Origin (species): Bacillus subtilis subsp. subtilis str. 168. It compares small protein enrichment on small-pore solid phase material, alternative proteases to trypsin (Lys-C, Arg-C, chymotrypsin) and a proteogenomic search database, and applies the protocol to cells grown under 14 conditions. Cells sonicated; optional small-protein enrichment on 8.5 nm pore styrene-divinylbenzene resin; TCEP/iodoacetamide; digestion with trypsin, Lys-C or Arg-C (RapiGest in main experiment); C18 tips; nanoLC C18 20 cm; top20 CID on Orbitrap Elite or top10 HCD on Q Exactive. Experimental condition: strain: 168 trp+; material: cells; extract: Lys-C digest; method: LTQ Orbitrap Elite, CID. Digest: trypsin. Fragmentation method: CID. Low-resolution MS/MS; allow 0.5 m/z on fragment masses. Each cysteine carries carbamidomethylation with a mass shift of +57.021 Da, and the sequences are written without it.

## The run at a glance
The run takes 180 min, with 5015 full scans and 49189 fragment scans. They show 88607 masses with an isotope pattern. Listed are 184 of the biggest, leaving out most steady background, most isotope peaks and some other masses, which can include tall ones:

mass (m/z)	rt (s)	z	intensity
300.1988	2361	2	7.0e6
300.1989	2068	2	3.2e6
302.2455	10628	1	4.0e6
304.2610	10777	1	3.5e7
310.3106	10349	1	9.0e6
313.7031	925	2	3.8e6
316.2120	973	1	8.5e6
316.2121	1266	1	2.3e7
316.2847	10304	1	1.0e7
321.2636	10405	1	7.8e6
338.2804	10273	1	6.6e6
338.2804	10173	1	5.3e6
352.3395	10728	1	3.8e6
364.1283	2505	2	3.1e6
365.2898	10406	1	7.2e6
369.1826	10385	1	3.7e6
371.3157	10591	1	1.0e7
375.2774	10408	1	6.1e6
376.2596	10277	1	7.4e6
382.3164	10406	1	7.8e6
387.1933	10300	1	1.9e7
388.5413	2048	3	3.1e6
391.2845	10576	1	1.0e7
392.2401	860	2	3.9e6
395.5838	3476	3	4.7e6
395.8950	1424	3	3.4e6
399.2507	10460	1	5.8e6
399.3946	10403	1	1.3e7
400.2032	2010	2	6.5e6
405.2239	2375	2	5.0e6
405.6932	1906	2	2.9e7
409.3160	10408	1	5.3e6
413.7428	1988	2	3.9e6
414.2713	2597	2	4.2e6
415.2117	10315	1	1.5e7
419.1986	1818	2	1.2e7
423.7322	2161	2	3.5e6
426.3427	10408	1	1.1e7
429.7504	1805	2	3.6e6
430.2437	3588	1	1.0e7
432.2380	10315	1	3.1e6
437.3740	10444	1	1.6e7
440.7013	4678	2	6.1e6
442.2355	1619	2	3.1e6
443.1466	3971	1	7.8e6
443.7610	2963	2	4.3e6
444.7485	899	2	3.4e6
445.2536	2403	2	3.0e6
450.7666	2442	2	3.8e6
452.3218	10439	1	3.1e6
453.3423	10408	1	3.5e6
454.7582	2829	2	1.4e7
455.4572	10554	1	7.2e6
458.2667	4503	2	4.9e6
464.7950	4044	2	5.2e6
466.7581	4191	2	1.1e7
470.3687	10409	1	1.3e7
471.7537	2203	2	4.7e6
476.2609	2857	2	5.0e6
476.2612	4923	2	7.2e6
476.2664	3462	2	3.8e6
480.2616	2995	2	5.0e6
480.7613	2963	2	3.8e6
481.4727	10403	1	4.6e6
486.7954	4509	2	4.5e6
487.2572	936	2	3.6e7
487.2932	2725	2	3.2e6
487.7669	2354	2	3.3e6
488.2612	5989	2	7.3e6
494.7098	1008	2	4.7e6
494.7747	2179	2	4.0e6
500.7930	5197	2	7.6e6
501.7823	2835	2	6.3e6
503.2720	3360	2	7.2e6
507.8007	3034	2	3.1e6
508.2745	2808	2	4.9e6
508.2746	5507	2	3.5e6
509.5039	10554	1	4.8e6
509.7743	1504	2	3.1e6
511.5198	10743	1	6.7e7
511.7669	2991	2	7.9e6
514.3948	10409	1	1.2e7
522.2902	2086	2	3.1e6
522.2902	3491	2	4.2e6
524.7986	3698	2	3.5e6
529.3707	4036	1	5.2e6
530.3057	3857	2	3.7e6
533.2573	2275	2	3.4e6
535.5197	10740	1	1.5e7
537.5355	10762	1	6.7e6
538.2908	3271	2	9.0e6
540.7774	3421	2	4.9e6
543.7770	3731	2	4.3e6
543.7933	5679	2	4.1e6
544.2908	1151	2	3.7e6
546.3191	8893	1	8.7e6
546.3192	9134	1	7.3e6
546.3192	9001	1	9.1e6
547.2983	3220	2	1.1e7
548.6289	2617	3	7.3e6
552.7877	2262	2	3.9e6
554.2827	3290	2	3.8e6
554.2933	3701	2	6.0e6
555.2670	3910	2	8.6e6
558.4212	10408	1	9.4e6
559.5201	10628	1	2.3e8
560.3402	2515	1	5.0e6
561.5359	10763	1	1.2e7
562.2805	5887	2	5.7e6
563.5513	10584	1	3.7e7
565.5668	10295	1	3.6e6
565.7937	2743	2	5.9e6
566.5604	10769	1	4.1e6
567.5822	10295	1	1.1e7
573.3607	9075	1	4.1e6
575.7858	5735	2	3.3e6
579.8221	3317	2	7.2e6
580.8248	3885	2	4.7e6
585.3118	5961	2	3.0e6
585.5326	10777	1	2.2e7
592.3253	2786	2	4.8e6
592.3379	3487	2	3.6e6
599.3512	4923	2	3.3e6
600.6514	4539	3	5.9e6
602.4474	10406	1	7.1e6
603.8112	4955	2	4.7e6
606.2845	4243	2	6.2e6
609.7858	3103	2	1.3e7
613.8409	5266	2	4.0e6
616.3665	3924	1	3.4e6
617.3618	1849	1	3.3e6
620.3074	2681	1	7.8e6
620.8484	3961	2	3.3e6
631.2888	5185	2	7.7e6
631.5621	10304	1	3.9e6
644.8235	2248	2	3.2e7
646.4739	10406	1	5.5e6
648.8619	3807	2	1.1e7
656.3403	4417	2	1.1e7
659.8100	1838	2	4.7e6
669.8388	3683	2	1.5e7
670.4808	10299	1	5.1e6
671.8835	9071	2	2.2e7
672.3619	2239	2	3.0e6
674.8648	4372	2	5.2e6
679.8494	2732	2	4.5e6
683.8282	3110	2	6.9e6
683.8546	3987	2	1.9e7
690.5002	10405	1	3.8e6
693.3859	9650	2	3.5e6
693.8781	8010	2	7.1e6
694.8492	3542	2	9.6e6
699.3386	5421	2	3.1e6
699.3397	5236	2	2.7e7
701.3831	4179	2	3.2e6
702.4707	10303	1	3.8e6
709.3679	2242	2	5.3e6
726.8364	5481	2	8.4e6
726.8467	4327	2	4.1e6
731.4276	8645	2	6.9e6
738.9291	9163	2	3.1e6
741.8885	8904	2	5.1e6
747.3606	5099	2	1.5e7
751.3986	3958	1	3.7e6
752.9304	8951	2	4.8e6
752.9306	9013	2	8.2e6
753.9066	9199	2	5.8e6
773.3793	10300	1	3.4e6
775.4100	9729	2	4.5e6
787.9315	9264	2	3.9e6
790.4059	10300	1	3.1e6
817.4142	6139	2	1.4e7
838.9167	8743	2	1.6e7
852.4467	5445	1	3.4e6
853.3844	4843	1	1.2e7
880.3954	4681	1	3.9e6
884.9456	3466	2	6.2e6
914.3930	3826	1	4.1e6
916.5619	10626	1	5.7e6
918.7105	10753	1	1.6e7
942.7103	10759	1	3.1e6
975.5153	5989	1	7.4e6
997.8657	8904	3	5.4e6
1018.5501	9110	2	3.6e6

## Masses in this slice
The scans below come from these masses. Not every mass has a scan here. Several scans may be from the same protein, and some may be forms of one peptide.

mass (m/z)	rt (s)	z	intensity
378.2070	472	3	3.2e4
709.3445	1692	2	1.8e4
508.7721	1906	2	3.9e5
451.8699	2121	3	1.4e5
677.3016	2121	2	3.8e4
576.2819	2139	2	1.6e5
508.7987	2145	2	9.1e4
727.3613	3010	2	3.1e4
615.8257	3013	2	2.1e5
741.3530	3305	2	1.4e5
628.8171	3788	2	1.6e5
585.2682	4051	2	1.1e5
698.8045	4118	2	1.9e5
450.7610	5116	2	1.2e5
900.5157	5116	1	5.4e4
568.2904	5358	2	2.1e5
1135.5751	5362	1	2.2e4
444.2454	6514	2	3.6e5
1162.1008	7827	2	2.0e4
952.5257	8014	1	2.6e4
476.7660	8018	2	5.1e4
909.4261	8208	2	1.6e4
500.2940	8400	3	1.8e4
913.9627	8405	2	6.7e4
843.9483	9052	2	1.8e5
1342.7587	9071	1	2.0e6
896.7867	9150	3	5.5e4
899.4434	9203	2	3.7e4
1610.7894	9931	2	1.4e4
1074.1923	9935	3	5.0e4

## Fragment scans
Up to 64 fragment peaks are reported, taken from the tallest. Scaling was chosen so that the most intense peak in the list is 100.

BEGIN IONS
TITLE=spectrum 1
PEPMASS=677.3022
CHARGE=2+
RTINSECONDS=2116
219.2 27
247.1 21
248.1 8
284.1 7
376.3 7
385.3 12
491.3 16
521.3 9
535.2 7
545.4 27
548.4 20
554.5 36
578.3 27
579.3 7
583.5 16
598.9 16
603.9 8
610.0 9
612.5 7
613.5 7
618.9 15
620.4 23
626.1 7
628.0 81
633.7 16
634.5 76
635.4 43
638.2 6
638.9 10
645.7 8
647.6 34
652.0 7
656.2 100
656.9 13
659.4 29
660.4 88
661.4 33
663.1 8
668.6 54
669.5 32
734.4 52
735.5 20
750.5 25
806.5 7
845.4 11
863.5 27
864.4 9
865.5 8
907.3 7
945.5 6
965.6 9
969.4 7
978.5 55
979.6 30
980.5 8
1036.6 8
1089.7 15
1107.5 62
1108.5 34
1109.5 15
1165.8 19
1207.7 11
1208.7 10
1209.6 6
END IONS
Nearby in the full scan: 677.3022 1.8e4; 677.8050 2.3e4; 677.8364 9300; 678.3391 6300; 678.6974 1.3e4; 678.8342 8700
Peptide: VFEDEGEYTHK 0.99
Assigned peaks:
  284.1 y2
  385.3 y3
  548.4 y4
  734.4 y6
  863.5 y7
  978.5 y8
  1107.5 y9
  554.5 y9++
  628.0 y10++
  247.1 b2
  376.3 b3
  491.3 b4
  620.4 b5
  806.5 b7
  969.4 b8
  545.4 y9-H2O++
  618.9 y10-H2O++
  219.2 a2
  659.4 y5-H2O or b6-H2O
  668.6 parent-H2O++
  735.5 y6 iso1
  864.4 y7 iso1
  979.6 y8 iso1
  1108.5 y9 iso1

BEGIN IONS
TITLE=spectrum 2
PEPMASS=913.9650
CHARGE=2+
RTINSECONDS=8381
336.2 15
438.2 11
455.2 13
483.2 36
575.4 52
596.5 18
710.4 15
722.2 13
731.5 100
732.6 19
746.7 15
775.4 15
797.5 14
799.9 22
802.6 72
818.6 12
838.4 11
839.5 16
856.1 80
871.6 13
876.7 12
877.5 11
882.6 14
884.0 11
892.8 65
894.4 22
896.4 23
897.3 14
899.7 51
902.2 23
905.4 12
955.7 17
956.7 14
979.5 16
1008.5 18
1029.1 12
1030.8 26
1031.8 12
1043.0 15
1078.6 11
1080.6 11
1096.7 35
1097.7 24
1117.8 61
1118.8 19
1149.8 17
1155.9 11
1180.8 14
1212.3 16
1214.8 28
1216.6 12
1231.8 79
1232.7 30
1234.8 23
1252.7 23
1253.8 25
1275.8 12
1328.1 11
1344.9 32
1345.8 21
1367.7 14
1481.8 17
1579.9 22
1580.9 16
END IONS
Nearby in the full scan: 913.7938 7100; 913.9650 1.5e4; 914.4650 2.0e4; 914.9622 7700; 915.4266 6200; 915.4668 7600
Peptide: DYGFLNSDLAGVDLVTK 0.99
Assigned peaks:
  575.4 y5
  731.5 y7
  802.6 y8
  1030.8 y10
  1117.8 y11
  1231.8 y12
  1344.9 y13
  746.7 y14++
  336.2 b3
  483.2 b4
  596.5 b5
  710.4 b6
  797.5 b7
  1096.7 b10
  1252.7 b12
  1367.7 b13
  1579.9 b15
  1214.8 y12-NH3
  894.4 b8-H2O
  1008.5 b9-NH3
  1078.6 b10-H2O
  1234.8 b12-H2O
  455.2 a4
  732.6 y7 iso1
  1031.8 y10 iso1
  1097.7 b10 iso1
  1118.8 y11 iso1
  1232.7 y12 iso1
  1345.8 y13 iso1
  1580.9 b15 iso1

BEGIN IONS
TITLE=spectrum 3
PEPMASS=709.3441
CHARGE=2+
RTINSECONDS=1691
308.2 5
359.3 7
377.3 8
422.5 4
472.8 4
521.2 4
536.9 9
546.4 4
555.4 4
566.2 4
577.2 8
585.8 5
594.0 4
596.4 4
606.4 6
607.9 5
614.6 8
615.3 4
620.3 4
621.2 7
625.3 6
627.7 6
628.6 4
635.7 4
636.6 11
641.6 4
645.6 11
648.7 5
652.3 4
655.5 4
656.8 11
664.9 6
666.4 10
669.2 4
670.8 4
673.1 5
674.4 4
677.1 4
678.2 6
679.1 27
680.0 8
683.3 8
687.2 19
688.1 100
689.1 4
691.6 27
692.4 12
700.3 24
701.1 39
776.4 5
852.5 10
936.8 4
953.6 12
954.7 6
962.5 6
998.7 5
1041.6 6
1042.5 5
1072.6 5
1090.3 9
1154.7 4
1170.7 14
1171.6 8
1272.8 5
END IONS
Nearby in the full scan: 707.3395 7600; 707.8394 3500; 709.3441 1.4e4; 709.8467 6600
Peptide: [+43.0058]-GNLHTGRFDETK 0.80; or something unlisted 0.20
Assigned peaks:
  377.3 y3
  852.5 y7
  953.6 y8
  566.2 b5
  1041.6 b9
  1170.7 b10
  636.6 b11++
  359.3 y3-H2O
  1072.6 y9-H2O
  536.9 y9-H2O++
  606.4 b6-NH3
  700.3 parent-H2O++
  954.7 y8 iso1
  1171.6 b10 iso1

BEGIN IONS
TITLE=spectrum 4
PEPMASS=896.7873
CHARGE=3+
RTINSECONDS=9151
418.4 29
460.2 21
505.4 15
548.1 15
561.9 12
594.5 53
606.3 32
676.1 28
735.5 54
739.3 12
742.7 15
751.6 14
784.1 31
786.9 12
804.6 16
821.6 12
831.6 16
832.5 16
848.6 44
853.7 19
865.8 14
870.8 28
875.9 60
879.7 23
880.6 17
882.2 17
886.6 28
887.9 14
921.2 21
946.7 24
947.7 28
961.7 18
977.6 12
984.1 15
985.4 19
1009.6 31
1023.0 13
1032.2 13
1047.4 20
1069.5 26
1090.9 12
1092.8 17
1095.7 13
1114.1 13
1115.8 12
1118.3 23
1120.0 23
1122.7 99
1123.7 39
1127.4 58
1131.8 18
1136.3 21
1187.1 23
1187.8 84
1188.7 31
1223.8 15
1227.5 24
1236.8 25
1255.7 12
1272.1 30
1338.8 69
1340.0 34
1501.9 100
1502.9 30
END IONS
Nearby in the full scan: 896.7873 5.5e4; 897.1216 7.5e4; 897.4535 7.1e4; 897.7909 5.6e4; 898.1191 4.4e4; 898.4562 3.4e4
Peptide: [+43.0058]-DMAVLADHLITDYPEILETSSIAK 0.45; or something unlisted 0.55
Assigned peaks:
  418.4 y4
  505.4 y5
  606.3 y6
  735.5 y7
  848.6 y8
  961.7 y9
  1187.8 y11
  594.5 y11++
  676.1 y12++
  784.1 y14++
  1023.0 y18++
  460.2 b4
  1009.6 b9
  1122.7 b10
  561.9 b10++
  1223.8 b11
  1338.8 b12
  1501.9 b13
  751.6 b13++
  921.2 b16++
  977.6 b17++
  1092.8 b19++
  1136.3 b20++
  742.7 b13-H2O++
  831.6 y15-H2O++ or y8-NH3
  1123.7 b10 iso1
  1188.7 y11 iso1
  1502.9 b13 iso1

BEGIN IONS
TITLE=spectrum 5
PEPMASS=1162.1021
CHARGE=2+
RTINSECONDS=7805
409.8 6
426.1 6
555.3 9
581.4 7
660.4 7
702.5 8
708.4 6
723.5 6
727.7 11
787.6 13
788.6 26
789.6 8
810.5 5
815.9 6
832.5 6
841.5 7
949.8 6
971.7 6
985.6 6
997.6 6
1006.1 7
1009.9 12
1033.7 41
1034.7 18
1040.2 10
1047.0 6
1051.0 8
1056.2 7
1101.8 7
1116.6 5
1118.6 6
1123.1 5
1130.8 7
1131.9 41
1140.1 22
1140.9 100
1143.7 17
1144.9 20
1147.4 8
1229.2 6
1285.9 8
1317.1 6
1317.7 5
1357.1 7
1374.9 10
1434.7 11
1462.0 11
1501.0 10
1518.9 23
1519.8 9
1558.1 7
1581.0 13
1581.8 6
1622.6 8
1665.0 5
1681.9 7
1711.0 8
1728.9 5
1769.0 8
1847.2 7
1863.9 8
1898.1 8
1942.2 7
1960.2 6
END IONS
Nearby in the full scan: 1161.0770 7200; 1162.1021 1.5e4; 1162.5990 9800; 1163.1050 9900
Peptide: [+43.0058]-GIVIESYGSGGVPFEGRDILSK 0.35; or something unlisted 0.65
Assigned peaks:
  788.6 y7
  1317.7 y12
  1374.9 y13
  1462.0 y14
  1518.9 y15
  1681.9 y16
  841.5 y16++
  1769.0 y17
  1898.1 y18
  1006.1 y19++
  555.3 b5
  1863.9 b18
  1143.7 y10-H2O
  1665.0 y16-NH3
  832.5 y16-H2O++
  787.6 b7-H2O
  789.6 y7 iso1
  1519.8 y15 iso1

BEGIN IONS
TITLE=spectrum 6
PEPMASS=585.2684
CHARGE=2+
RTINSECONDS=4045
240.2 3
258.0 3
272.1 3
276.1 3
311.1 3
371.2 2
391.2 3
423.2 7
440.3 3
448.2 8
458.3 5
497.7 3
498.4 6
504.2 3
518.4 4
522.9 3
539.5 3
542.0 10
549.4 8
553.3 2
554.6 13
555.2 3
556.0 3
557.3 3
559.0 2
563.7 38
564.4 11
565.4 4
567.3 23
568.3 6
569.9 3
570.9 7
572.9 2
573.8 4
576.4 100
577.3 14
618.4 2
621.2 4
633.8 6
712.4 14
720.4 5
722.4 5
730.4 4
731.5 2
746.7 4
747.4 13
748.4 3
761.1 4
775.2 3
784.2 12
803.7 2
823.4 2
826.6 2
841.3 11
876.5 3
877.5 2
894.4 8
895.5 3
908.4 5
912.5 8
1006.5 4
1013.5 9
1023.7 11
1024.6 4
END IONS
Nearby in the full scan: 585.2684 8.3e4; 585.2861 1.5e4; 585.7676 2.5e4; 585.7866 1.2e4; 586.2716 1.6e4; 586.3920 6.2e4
Peptide: [+43.0058]-LTAEYTGDEK 0.85; or something unlisted 0.15
Assigned peaks:
  391.2 y3
  448.2 y4
  549.4 y5
  712.4 y6
  841.3 y7
  912.5 y8
  1013.5 y9
  458.3 b4
  722.4 b6
  1023.7 b9
  823.4 y7-H2O
  240.2 b2-H2O
  440.3 b4-H2O
  876.5 b8-H2O
  576.4 parent-H2O++
  1024.6 b9 iso1

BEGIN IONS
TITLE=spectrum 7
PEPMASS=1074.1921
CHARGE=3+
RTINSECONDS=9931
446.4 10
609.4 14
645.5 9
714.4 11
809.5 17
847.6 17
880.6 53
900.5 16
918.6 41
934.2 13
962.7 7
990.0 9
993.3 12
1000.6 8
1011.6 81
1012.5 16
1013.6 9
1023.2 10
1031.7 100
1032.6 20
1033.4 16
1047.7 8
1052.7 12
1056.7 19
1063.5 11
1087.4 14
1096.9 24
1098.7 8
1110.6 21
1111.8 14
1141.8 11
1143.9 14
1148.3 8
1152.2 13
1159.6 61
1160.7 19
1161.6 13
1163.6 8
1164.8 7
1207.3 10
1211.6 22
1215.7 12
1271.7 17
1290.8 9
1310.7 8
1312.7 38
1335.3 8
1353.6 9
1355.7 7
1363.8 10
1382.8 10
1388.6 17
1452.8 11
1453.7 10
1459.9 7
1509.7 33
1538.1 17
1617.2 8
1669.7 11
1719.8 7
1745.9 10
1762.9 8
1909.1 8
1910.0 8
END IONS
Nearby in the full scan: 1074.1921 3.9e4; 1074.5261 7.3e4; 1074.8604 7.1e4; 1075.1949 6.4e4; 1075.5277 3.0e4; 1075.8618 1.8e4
Peptide: SGIELSMEAIQPFMNLFTTVMAEAYELGK 0.90
Assigned peaks:
  446.4 y4
  609.4 y5
  809.5 y7
  880.6 y8
  1011.6 y9
  1110.6 y10
  1211.6 y11
  1312.7 y12
  1459.9 y13
  1031.7 y18++
  1152.2 y20++
  847.6 b8
  918.6 b9
  1159.6 b11
  1909.1 b17
  1388.6 b25++
  1452.8 b26++
  1509.7 b27++
  1538.1 b28++
  900.5 b9-H2O or y16-H2O++
  1012.5 y9 iso1
  1160.7 b11 iso1
  1910.0 b17 iso1

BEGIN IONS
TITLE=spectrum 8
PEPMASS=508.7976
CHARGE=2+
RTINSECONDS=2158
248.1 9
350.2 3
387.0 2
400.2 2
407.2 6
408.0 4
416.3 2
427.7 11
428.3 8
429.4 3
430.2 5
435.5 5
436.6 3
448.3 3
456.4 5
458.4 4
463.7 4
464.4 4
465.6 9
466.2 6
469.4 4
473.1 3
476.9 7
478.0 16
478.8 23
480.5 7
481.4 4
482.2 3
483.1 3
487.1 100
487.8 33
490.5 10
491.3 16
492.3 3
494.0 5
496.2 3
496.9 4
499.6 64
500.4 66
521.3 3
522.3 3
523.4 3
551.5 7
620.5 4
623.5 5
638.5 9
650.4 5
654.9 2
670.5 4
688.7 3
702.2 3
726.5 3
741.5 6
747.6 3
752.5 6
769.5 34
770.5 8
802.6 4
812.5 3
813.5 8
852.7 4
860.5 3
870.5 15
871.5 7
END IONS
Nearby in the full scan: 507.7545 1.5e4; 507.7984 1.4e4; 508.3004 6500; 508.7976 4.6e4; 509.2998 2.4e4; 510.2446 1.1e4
Peptide: RLPIASMTK 0.99
Assigned peaks:
  248.1 y2
  650.4 y6
  747.6 y7
  860.5 y8
  480.5 b4
  551.5 b5
  638.5 b6
  769.5 b7
  870.5 b8
  448.3 y4-H2O
  620.5 b6-H2O
  752.5 b7-NH3
  499.6 parent-H2O++
  770.5 b7 iso1
  871.5 b8 iso1

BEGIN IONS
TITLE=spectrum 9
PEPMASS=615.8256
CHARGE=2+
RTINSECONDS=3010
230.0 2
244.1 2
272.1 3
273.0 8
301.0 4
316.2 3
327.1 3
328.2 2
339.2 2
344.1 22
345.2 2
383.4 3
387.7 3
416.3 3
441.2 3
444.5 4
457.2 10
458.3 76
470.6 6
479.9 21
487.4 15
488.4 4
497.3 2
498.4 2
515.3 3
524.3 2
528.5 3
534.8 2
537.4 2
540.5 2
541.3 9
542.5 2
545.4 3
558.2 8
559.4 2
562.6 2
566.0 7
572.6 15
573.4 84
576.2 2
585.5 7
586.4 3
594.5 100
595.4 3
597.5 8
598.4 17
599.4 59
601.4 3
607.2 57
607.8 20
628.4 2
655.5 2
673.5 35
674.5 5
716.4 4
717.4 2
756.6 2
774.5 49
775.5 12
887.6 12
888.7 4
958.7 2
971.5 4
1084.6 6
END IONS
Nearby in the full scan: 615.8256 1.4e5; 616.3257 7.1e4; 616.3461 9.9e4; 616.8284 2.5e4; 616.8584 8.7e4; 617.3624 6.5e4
Peptide: [+43.0058]-GGDALTGEARIK 0.85; or something unlisted 0.15
Assigned peaks:
  416.3 y3
  487.4 y4
  673.5 y6
  774.5 y7
  887.6 y8
  444.5 y8++
  958.7 y9
  479.9 y9++
  537.4 y10++
  566.0 y11++
  273.0 b3
  344.1 b4
  457.2 b5
  558.2 b6
  971.5 b10
  1084.6 b11
  598.4 y5-H2O
  599.4 y5-NH3
  316.2 a4
  716.4 a8
  607.2 parent-H2O++
  488.4 y4 iso1
  559.4 b6 iso1
  674.5 y6 iso1
  775.5 y7 iso1
  888.7 y8 iso1

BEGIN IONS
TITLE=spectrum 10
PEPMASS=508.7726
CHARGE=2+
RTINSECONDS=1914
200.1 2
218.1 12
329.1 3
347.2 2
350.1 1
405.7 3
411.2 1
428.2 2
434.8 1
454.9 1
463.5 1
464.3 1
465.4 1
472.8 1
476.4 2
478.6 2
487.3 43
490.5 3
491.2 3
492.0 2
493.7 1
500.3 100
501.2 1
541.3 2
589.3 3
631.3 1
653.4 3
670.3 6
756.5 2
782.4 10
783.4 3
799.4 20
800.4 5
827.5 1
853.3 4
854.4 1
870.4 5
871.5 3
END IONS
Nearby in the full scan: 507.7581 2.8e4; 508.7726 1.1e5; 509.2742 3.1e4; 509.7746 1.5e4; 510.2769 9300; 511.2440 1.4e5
Peptide: [+43.0058]-RVEIEEAK 0.85; or something unlisted 0.15
Assigned peaks:
  218.1 y2
  347.2 y3
  589.3 y5
  428.2 b3
  541.3 b4
  670.3 b5
  799.4 b6
  870.4 b7
  329.1 y3-H2O
  653.4 b5-NH3
  782.4 b6-NH3
  853.3 b7-NH3
  783.4 b6-NH3 iso1
  854.4 b7-NH3 iso1
  871.5 b7 iso1

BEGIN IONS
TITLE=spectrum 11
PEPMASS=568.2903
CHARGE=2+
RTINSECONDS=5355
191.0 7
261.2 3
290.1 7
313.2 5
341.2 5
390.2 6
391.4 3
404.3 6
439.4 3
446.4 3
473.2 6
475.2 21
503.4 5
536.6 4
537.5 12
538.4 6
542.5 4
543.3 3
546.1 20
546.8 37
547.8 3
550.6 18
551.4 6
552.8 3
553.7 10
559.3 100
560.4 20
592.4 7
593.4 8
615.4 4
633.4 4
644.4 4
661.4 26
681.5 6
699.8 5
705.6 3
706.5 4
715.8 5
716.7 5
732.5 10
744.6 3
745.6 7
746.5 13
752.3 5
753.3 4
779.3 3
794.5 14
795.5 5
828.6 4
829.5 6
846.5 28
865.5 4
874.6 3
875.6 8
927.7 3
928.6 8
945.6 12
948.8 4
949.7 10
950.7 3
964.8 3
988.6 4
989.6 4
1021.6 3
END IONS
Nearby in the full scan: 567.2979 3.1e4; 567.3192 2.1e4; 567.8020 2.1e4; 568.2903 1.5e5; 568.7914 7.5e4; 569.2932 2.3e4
Peptide: [+43.0058]-FVNATGLENK 0.90
Assigned peaks:
  261.2 y2
  390.2 y3
  503.4 y4
  661.4 y6
  732.5 y7
  846.5 y8
  945.6 y9
  191.0 b1
  290.1 b2
  404.3 b3
  475.2 b4
  633.4 b6
  746.5 b7
  875.6 b8
  542.5 y5-H2O
  644.4 y6-NH3
  828.6 y8-H2O
  829.5 y8-NH3
  928.6 y9-NH3
  615.4 b6-H2O
  559.3 parent-H2O++

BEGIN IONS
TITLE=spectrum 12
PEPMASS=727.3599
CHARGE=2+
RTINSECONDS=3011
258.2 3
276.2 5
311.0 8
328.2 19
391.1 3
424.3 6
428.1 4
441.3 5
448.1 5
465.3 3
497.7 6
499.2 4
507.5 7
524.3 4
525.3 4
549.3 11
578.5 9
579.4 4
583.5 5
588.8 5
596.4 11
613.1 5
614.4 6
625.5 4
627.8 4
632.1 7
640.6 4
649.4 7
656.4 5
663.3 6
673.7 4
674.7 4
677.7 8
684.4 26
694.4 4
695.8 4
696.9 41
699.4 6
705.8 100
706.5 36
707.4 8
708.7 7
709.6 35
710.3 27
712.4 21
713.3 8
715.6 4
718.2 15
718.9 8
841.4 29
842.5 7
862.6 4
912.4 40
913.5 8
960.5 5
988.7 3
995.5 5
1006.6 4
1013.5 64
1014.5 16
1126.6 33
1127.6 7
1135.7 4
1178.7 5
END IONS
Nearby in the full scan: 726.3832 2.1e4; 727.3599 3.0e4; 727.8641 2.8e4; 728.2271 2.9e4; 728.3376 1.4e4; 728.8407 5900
Compared with scan 6, this peptide measures about 284.18 Da heavier. Recurring here: scan 6's y3, y5, y6, y7, y8 and y9. Shifted by that mass: scan 6's b6 to 1006.6 (b9 here).
Peptide: [+43.0058]-VGKLTAEYTGDEK 0.55; or VGK[+43.0058]LTAEYTGDEK 0.30
Assigned peaks, taking the likeliest candidate:
  276.2 y2
  391.1 y3
  549.3 y5
  712.4 y6
  841.4 y7
  912.4 y8
  1013.5 y9
  1126.6 y10
  627.8 y11++
  656.4 y12++
  328.2 b3
  441.3 b4
  1006.6 b9
  1178.7 b11
  258.2 y2-H2O
  694.4 y6-H2O
  995.5 y9-H2O
  424.3 b4-NH3
  524.3 b5-H2O
  525.3 b5-NH3
  596.4 b6-NH3
  988.7 b9-H2O
  718.2 parent-H2O++
  713.3 y6 iso1
  842.5 y7 iso1
  913.5 y8 iso1
  1014.5 y9 iso1
  1127.6 y10 iso1

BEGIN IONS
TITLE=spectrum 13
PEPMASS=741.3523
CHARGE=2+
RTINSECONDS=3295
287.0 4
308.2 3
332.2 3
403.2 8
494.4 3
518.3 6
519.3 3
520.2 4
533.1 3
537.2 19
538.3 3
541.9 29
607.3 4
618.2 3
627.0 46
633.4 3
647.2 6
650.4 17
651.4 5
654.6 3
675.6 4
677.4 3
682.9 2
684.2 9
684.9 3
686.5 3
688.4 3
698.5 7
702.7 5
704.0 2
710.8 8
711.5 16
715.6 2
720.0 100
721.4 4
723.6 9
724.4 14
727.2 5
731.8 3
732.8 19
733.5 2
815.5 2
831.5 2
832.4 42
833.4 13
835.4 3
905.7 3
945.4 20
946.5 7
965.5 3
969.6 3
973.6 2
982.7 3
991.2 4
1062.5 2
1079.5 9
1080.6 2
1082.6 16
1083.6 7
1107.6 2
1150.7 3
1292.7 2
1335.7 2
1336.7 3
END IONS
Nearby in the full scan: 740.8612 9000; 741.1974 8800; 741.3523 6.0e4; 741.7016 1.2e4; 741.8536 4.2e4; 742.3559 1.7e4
Peptide: [+43.0058]-ADGIHIGQEDANAK 0.85; or something unlisted 0.15
Assigned peaks:
  332.2 y3
  403.2 y4
  518.3 y5
  647.2 y6
  832.4 y8
  945.4 y9
  1082.6 y10
  541.9 y10++
  627.0 y12++
  684.2 y13++
  287.0 b3
  537.2 b5
  650.4 b6
  835.4 b8
  1079.5 b10
  1335.7 b13
  815.5 y8-NH3
  1062.5 b10-NH3
  538.3 b5 iso1
  651.4 b6 iso1
  833.4 y8 iso1
  1080.6 b10 iso1
  1083.6 y10 iso1

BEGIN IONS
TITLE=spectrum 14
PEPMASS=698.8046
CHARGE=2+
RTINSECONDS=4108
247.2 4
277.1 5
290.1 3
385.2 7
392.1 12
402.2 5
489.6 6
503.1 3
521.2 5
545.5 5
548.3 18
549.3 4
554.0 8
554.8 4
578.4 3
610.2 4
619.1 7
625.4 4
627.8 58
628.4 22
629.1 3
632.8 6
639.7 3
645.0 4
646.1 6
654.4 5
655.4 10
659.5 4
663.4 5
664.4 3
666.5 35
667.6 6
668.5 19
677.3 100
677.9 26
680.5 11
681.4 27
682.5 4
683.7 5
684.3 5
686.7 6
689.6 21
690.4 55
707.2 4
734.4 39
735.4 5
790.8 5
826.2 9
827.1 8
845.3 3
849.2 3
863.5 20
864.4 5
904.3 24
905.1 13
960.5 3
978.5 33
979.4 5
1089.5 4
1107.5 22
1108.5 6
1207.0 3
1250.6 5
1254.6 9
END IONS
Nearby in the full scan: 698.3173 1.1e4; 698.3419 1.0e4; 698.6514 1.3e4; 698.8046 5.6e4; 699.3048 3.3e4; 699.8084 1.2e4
Compared with scan 1, this peptide measures about 43.00 Da heavier. Recurring here: scan 1's y3, y4, y6, y7, y8, y9 and y10++. Shifted by that mass: scan 1's b2 to 290.1, b5 to 663.4.
Peptide: [+43.0058]-VFEDEGEYTHK 0.80; or something unlisted 0.20
Assigned peaks:
  385.2 y3
  548.3 y4
  677.3 y5
  734.4 y6
  863.5 y7
  978.5 y8
  1107.5 y9
  1254.6 y10
  627.8 y10++
  290.1 b2
  663.4 b5
  1250.6 b10
  960.5 y8-H2O
  1089.5 y9-H2O
  402.2 b3-NH3
  549.3 y4 iso1
  735.4 y6 iso1
  864.4 y7 iso1
  979.4 y8 iso1
  1108.5 y9 iso1

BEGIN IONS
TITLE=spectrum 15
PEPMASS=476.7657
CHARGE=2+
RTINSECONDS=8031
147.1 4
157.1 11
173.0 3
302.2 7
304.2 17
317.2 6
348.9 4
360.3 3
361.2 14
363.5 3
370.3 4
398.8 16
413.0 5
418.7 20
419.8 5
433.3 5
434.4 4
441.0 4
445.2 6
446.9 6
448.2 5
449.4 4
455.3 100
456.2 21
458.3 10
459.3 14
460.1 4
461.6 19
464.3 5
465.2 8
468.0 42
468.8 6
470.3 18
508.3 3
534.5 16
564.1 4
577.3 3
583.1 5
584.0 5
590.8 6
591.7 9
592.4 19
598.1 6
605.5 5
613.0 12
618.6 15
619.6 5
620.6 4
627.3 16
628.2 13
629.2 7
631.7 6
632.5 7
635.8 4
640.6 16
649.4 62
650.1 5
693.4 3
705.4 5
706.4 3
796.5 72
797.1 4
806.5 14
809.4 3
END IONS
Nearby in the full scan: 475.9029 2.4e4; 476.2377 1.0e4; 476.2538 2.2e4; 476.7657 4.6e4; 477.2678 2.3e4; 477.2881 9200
Peptide: [+43.0058]-IFGFQGLK 0.85; or something unlisted 0.15
Assigned peaks:
  147.1 y1
  317.2 y3
  445.2 y4
  592.4 y5
  649.4 y6
  796.5 y7
  398.8 y7++
  157.1 b1
  304.2 b2
  361.2 b3
  508.3 b4
  693.4 b6
  806.5 b7
  468.0 parent-H2O++

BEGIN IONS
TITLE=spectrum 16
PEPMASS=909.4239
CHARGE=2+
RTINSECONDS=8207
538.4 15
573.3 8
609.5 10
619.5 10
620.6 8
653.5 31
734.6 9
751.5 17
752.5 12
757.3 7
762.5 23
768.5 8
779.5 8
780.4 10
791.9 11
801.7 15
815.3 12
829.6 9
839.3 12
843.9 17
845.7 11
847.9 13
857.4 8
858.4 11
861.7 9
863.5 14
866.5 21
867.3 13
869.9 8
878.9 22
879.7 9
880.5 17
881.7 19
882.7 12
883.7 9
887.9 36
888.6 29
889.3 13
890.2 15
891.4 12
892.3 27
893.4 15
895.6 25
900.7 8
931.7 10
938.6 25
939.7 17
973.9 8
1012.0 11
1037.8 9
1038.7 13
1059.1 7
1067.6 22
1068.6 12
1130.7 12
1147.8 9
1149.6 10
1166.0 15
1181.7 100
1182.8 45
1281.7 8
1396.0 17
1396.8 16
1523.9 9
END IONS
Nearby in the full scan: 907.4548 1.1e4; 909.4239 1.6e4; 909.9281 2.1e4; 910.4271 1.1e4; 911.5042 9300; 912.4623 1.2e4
Peptide: MYQTINEWVDYIDK 0.99
Assigned peaks:
  538.4 y4
  653.5 y5
  752.5 y6
  938.6 y7
  1067.6 y8
  1181.7 y9
  1523.9 y12
  762.5 y12++
  751.5 b6
  880.5 b7
  619.5 b5-H2O
  863.5 b7-NH3
  609.5 a5
  900.7 parent-H2O++
  939.7 y7 iso1
  1068.6 y8 iso1
  1182.8 y9 iso1

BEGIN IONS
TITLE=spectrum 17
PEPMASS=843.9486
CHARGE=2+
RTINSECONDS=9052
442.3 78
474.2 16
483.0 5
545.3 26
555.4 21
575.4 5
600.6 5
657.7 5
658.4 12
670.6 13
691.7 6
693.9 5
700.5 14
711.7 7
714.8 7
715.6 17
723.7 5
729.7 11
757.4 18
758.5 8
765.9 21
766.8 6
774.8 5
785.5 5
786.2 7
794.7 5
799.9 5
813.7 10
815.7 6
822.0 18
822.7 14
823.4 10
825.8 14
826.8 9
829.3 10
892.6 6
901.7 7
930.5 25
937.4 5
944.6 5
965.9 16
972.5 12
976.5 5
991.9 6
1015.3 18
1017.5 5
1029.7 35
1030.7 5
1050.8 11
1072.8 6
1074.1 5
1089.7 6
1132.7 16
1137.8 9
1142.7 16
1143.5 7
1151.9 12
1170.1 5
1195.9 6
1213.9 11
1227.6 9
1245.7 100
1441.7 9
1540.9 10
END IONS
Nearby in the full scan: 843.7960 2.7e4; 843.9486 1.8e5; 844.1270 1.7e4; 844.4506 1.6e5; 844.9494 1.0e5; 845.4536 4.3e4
Peptide: [+43.0058]-LMWALGQSSDLPVVK 0.90
Assigned peaks:
  442.3 y4
  555.4 y5
  670.6 y6
  757.4 y7
  972.5 y9
  1029.7 y10
  1142.7 y11
  1213.9 y12
  700.5 y13++
  765.9 y14++
  474.2 b3
  545.3 b4
  658.4 b5
  715.6 b6
  930.5 b8
  1017.5 b9
  1132.7 b10
  1245.7 b11
  1441.7 b13
  1540.9 b14
  1195.9 y12-H2O
  1227.6 b11-H2O
  758.5 y7 iso1
  1030.7 y10 iso1

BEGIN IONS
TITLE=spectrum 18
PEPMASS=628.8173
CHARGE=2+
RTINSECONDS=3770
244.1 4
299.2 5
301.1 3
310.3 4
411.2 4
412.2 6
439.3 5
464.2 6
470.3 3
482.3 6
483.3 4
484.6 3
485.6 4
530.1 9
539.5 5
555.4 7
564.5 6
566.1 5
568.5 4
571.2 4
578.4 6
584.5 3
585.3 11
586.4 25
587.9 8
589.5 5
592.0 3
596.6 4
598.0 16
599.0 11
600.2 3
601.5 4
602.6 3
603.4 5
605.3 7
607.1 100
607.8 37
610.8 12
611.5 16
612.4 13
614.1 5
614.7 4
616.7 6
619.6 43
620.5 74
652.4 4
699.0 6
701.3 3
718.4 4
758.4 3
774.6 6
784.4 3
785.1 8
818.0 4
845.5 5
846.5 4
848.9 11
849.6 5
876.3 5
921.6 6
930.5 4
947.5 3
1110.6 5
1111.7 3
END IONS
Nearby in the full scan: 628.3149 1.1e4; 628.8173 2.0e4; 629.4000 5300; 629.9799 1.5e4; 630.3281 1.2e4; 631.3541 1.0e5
Peptide: unknown

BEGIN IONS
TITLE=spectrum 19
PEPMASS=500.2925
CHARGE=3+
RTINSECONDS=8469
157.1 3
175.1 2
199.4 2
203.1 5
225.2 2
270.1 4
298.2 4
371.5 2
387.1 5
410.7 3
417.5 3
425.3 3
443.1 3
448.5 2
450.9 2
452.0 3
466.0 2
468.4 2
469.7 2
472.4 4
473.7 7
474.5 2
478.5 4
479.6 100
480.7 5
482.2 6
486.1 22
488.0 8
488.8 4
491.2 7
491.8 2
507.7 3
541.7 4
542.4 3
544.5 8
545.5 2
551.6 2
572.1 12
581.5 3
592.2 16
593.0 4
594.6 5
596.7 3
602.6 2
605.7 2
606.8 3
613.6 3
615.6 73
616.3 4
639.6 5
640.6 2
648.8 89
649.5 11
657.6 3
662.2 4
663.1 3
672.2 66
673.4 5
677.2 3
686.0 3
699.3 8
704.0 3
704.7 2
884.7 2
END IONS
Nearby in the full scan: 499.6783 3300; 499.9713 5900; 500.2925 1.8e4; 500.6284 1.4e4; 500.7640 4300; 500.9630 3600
Peptide: [+43.0058]-IISELREAGARIK 0.60; or KLLIEGENGKEIR 0.10; or something unlisted 0.30
Assigned peaks, taking the likeliest candidate:
  544.5 y5
  450.9 y8++
  572.1 y10++
  672.2 y12++
  157.1 b1
  270.1 b2
  486.1 b4
  615.6 y11++ or y6
  545.5 y5 iso1

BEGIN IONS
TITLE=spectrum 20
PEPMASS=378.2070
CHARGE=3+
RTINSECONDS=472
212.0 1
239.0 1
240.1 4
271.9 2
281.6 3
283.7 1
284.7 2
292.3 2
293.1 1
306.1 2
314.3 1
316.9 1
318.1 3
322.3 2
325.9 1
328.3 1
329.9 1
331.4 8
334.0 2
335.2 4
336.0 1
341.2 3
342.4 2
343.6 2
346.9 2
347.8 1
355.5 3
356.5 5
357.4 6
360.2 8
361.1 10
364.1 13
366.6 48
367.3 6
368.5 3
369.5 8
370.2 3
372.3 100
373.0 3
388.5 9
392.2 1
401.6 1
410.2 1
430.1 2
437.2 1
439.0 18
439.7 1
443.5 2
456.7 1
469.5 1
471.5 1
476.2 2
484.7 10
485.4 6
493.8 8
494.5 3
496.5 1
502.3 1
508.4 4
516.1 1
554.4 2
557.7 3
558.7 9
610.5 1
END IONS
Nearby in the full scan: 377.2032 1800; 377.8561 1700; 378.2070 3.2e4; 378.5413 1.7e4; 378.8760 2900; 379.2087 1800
Peptide: QQTNVRSATK 0.99
Assigned peaks:
  281.6 y5++
  331.4 y6++
  388.5 y7++
  439.0 y8++
  364.1 b6++
  240.1 b2-NH3
  484.7 b9-H2O++
  493.8 b9++ or y9-H2O++
  372.3 parent-H2O+++

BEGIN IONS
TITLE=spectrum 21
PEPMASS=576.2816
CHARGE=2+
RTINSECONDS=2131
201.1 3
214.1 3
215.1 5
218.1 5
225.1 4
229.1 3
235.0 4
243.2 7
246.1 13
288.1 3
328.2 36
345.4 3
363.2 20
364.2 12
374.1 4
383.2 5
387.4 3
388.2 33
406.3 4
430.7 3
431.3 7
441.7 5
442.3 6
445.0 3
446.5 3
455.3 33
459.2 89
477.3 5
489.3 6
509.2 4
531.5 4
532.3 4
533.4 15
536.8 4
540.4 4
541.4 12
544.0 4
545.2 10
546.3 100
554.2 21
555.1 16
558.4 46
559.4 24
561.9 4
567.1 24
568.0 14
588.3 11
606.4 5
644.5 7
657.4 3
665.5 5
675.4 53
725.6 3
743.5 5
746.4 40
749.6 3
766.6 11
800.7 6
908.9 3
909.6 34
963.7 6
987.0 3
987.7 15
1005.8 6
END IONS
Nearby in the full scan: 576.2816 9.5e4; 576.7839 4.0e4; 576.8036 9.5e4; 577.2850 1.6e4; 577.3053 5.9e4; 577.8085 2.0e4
Peptide: EIYAEGDQVK 0.99
Assigned peaks:
  246.1 y2
  489.3 y4
  546.3 y5
  675.4 y6
  746.4 y7
  909.6 y8
  455.3 y8++
  243.2 b2
  406.3 b3
  477.3 b4
  606.4 b5
  657.4 y6-H2O
  388.2 b3-H2O
  459.2 b4-H2O
  588.3 b5-H2O
  215.1 a2
  567.1 parent-H2O++

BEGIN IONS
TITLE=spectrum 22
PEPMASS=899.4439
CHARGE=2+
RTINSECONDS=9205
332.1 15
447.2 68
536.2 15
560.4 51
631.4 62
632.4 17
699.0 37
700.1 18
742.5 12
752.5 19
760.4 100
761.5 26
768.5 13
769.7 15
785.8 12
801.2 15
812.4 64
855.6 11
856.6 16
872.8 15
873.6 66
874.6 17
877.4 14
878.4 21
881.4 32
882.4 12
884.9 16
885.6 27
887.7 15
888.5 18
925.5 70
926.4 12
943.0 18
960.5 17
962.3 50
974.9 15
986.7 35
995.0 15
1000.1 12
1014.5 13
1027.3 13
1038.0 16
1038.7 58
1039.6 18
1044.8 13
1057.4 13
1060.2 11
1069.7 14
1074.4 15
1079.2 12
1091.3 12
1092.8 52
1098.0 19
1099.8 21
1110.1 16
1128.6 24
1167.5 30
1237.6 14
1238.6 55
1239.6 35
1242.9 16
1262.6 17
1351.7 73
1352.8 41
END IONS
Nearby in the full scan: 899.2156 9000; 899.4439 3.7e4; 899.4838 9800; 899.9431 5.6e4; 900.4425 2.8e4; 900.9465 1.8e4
Peptide: [+43.0058]-MMTEYLLLEAIDQGK 0.90
Assigned peaks:
  332.1 y3
  447.2 y4
  560.4 y5
  631.4 y6
  760.4 y7
  873.6 y8
  986.7 y9
  1099.8 y10
  1262.6 y11
  536.2 b4
  812.4 b6
  925.5 b7
  1038.7 b8
  1167.5 b9
  1238.6 b10
  1351.7 b11
  632.4 y6 iso1
  761.5 y7 iso1
  874.6 y8 iso1
  926.4 b7 iso1
  1039.6 b8 iso1
  1239.6 b10 iso1
  1352.8 b11 iso1

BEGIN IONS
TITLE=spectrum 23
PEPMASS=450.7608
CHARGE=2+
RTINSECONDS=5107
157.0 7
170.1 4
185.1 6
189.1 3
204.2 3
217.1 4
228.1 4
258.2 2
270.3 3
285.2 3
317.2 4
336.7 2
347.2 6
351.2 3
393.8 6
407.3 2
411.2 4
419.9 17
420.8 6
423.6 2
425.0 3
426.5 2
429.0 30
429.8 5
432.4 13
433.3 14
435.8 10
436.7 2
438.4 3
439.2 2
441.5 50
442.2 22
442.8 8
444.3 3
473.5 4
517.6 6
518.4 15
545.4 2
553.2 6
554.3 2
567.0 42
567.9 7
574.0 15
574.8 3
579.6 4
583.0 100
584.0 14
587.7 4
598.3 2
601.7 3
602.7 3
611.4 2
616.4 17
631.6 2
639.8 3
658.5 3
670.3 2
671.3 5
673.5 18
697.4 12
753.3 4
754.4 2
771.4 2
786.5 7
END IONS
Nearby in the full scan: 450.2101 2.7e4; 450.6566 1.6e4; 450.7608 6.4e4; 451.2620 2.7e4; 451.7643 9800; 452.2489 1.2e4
Peptide: [+43.0058]-ALGGEIIGK 0.90
Assigned peaks:
  204.2 y2
  317.2 y3
  616.4 y6
  673.5 y7
  786.5 y8
  228.1 b2
  285.2 b3
  697.4 b7
  441.5 parent-H2O++

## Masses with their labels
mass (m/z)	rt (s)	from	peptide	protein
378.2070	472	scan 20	QQTNVRSATK	bipA
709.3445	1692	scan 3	[+43.0058]-GNLHTGRFDETK (uncertain)	dacA, if the peptide is right
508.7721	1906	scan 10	[+43.0058]-RVEIEEAK	bipA
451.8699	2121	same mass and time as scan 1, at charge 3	VFEDEGEYTHK	yxiG
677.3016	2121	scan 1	VFEDEGEYTHK	yxiG
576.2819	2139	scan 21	EIYAEGDQVK	dacA
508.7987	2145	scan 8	RLPIASMTK	dacA
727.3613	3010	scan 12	[+43.0058]-VGKLTAEYTGDEK (site uncertain)	dacA
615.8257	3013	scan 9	[+43.0058]-GGDALTGEARIK	thiE
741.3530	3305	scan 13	[+43.0058]-ADGIHIGQEDANAK	thiE
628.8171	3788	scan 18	unknown	-
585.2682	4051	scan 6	[+43.0058]-LTAEYTGDEK	dacA
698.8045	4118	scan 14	[+43.0058]-VFEDEGEYTHK (uncertain)	yxiG, if the peptide is right
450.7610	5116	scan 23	[+43.0058]-ALGGEIIGK	glpX
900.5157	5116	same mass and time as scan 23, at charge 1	[+43.0058]-ALGGEIIGK	glpX
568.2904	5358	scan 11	[+43.0058]-FVNATGLENK	dacA
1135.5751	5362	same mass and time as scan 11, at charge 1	[+43.0058]-FVNATGLENK	dacA
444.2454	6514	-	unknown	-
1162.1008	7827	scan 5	[+43.0058]-GIVIESYGSGGVPFEGRDILSK (only a guess)	ansA, if the peptide is right
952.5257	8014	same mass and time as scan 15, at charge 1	[+43.0058]-IFGFQGLK	bipA
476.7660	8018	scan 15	[+43.0058]-IFGFQGLK	bipA
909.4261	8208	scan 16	MYQTINEWVDYIDK	yxiG
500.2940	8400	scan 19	[+43.0058]-IISELREAGARIK (uncertain)	glpX, if the peptide is right
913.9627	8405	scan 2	DYGFLNSDLAGVDLVTK	dacA
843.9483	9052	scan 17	[+43.0058]-LMWALGQSSDLPVVK	ansA
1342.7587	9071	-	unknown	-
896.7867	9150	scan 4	[+43.0058]-DMAVLADHLITDYPEILETSSIAK (only a guess)	dacA, if the peptide is right
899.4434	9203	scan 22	[+43.0058]-MMTEYLLLEAIDQGK	dacA
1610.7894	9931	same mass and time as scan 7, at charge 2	SGIELSMEAIQPFMNLFTTVMAEAYELGK	comZ
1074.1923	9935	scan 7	SGIELSMEAIQPFMNLFTTVMAEAYELGK	comZ

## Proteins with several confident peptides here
- Scans 1 and 16: 2 peptides of Uncharacterized protein YxiG (yxiG, P42299). These scans cover residues 3-16 and 38-48 of its 138 residues. Scan 14 may belong here too.
- Scans 2, 6, 8, 11, 12, 21 and 22: 7 peptides of D-alanyl-D-alanine carboxypeptidase DacA (dacA, P08750). These scans cover residues 62-85, 168-177, 314-323 and 379-408 of its 443 residues. Scans 3 and 4 may belong here too.
- Scans 9 and 13: 2 peptides of Thiamine-phosphate synthase (thiE, P39594). These scans cover residues 49-60 and 90-103 of its 222 residues.
- Scans 10, 15 and 20: 3 peptides of Large ribosomal subunit assembly factor BipA (bipA, O07631). These scans cover residues 256-271 and 544-553 of its 612 residues.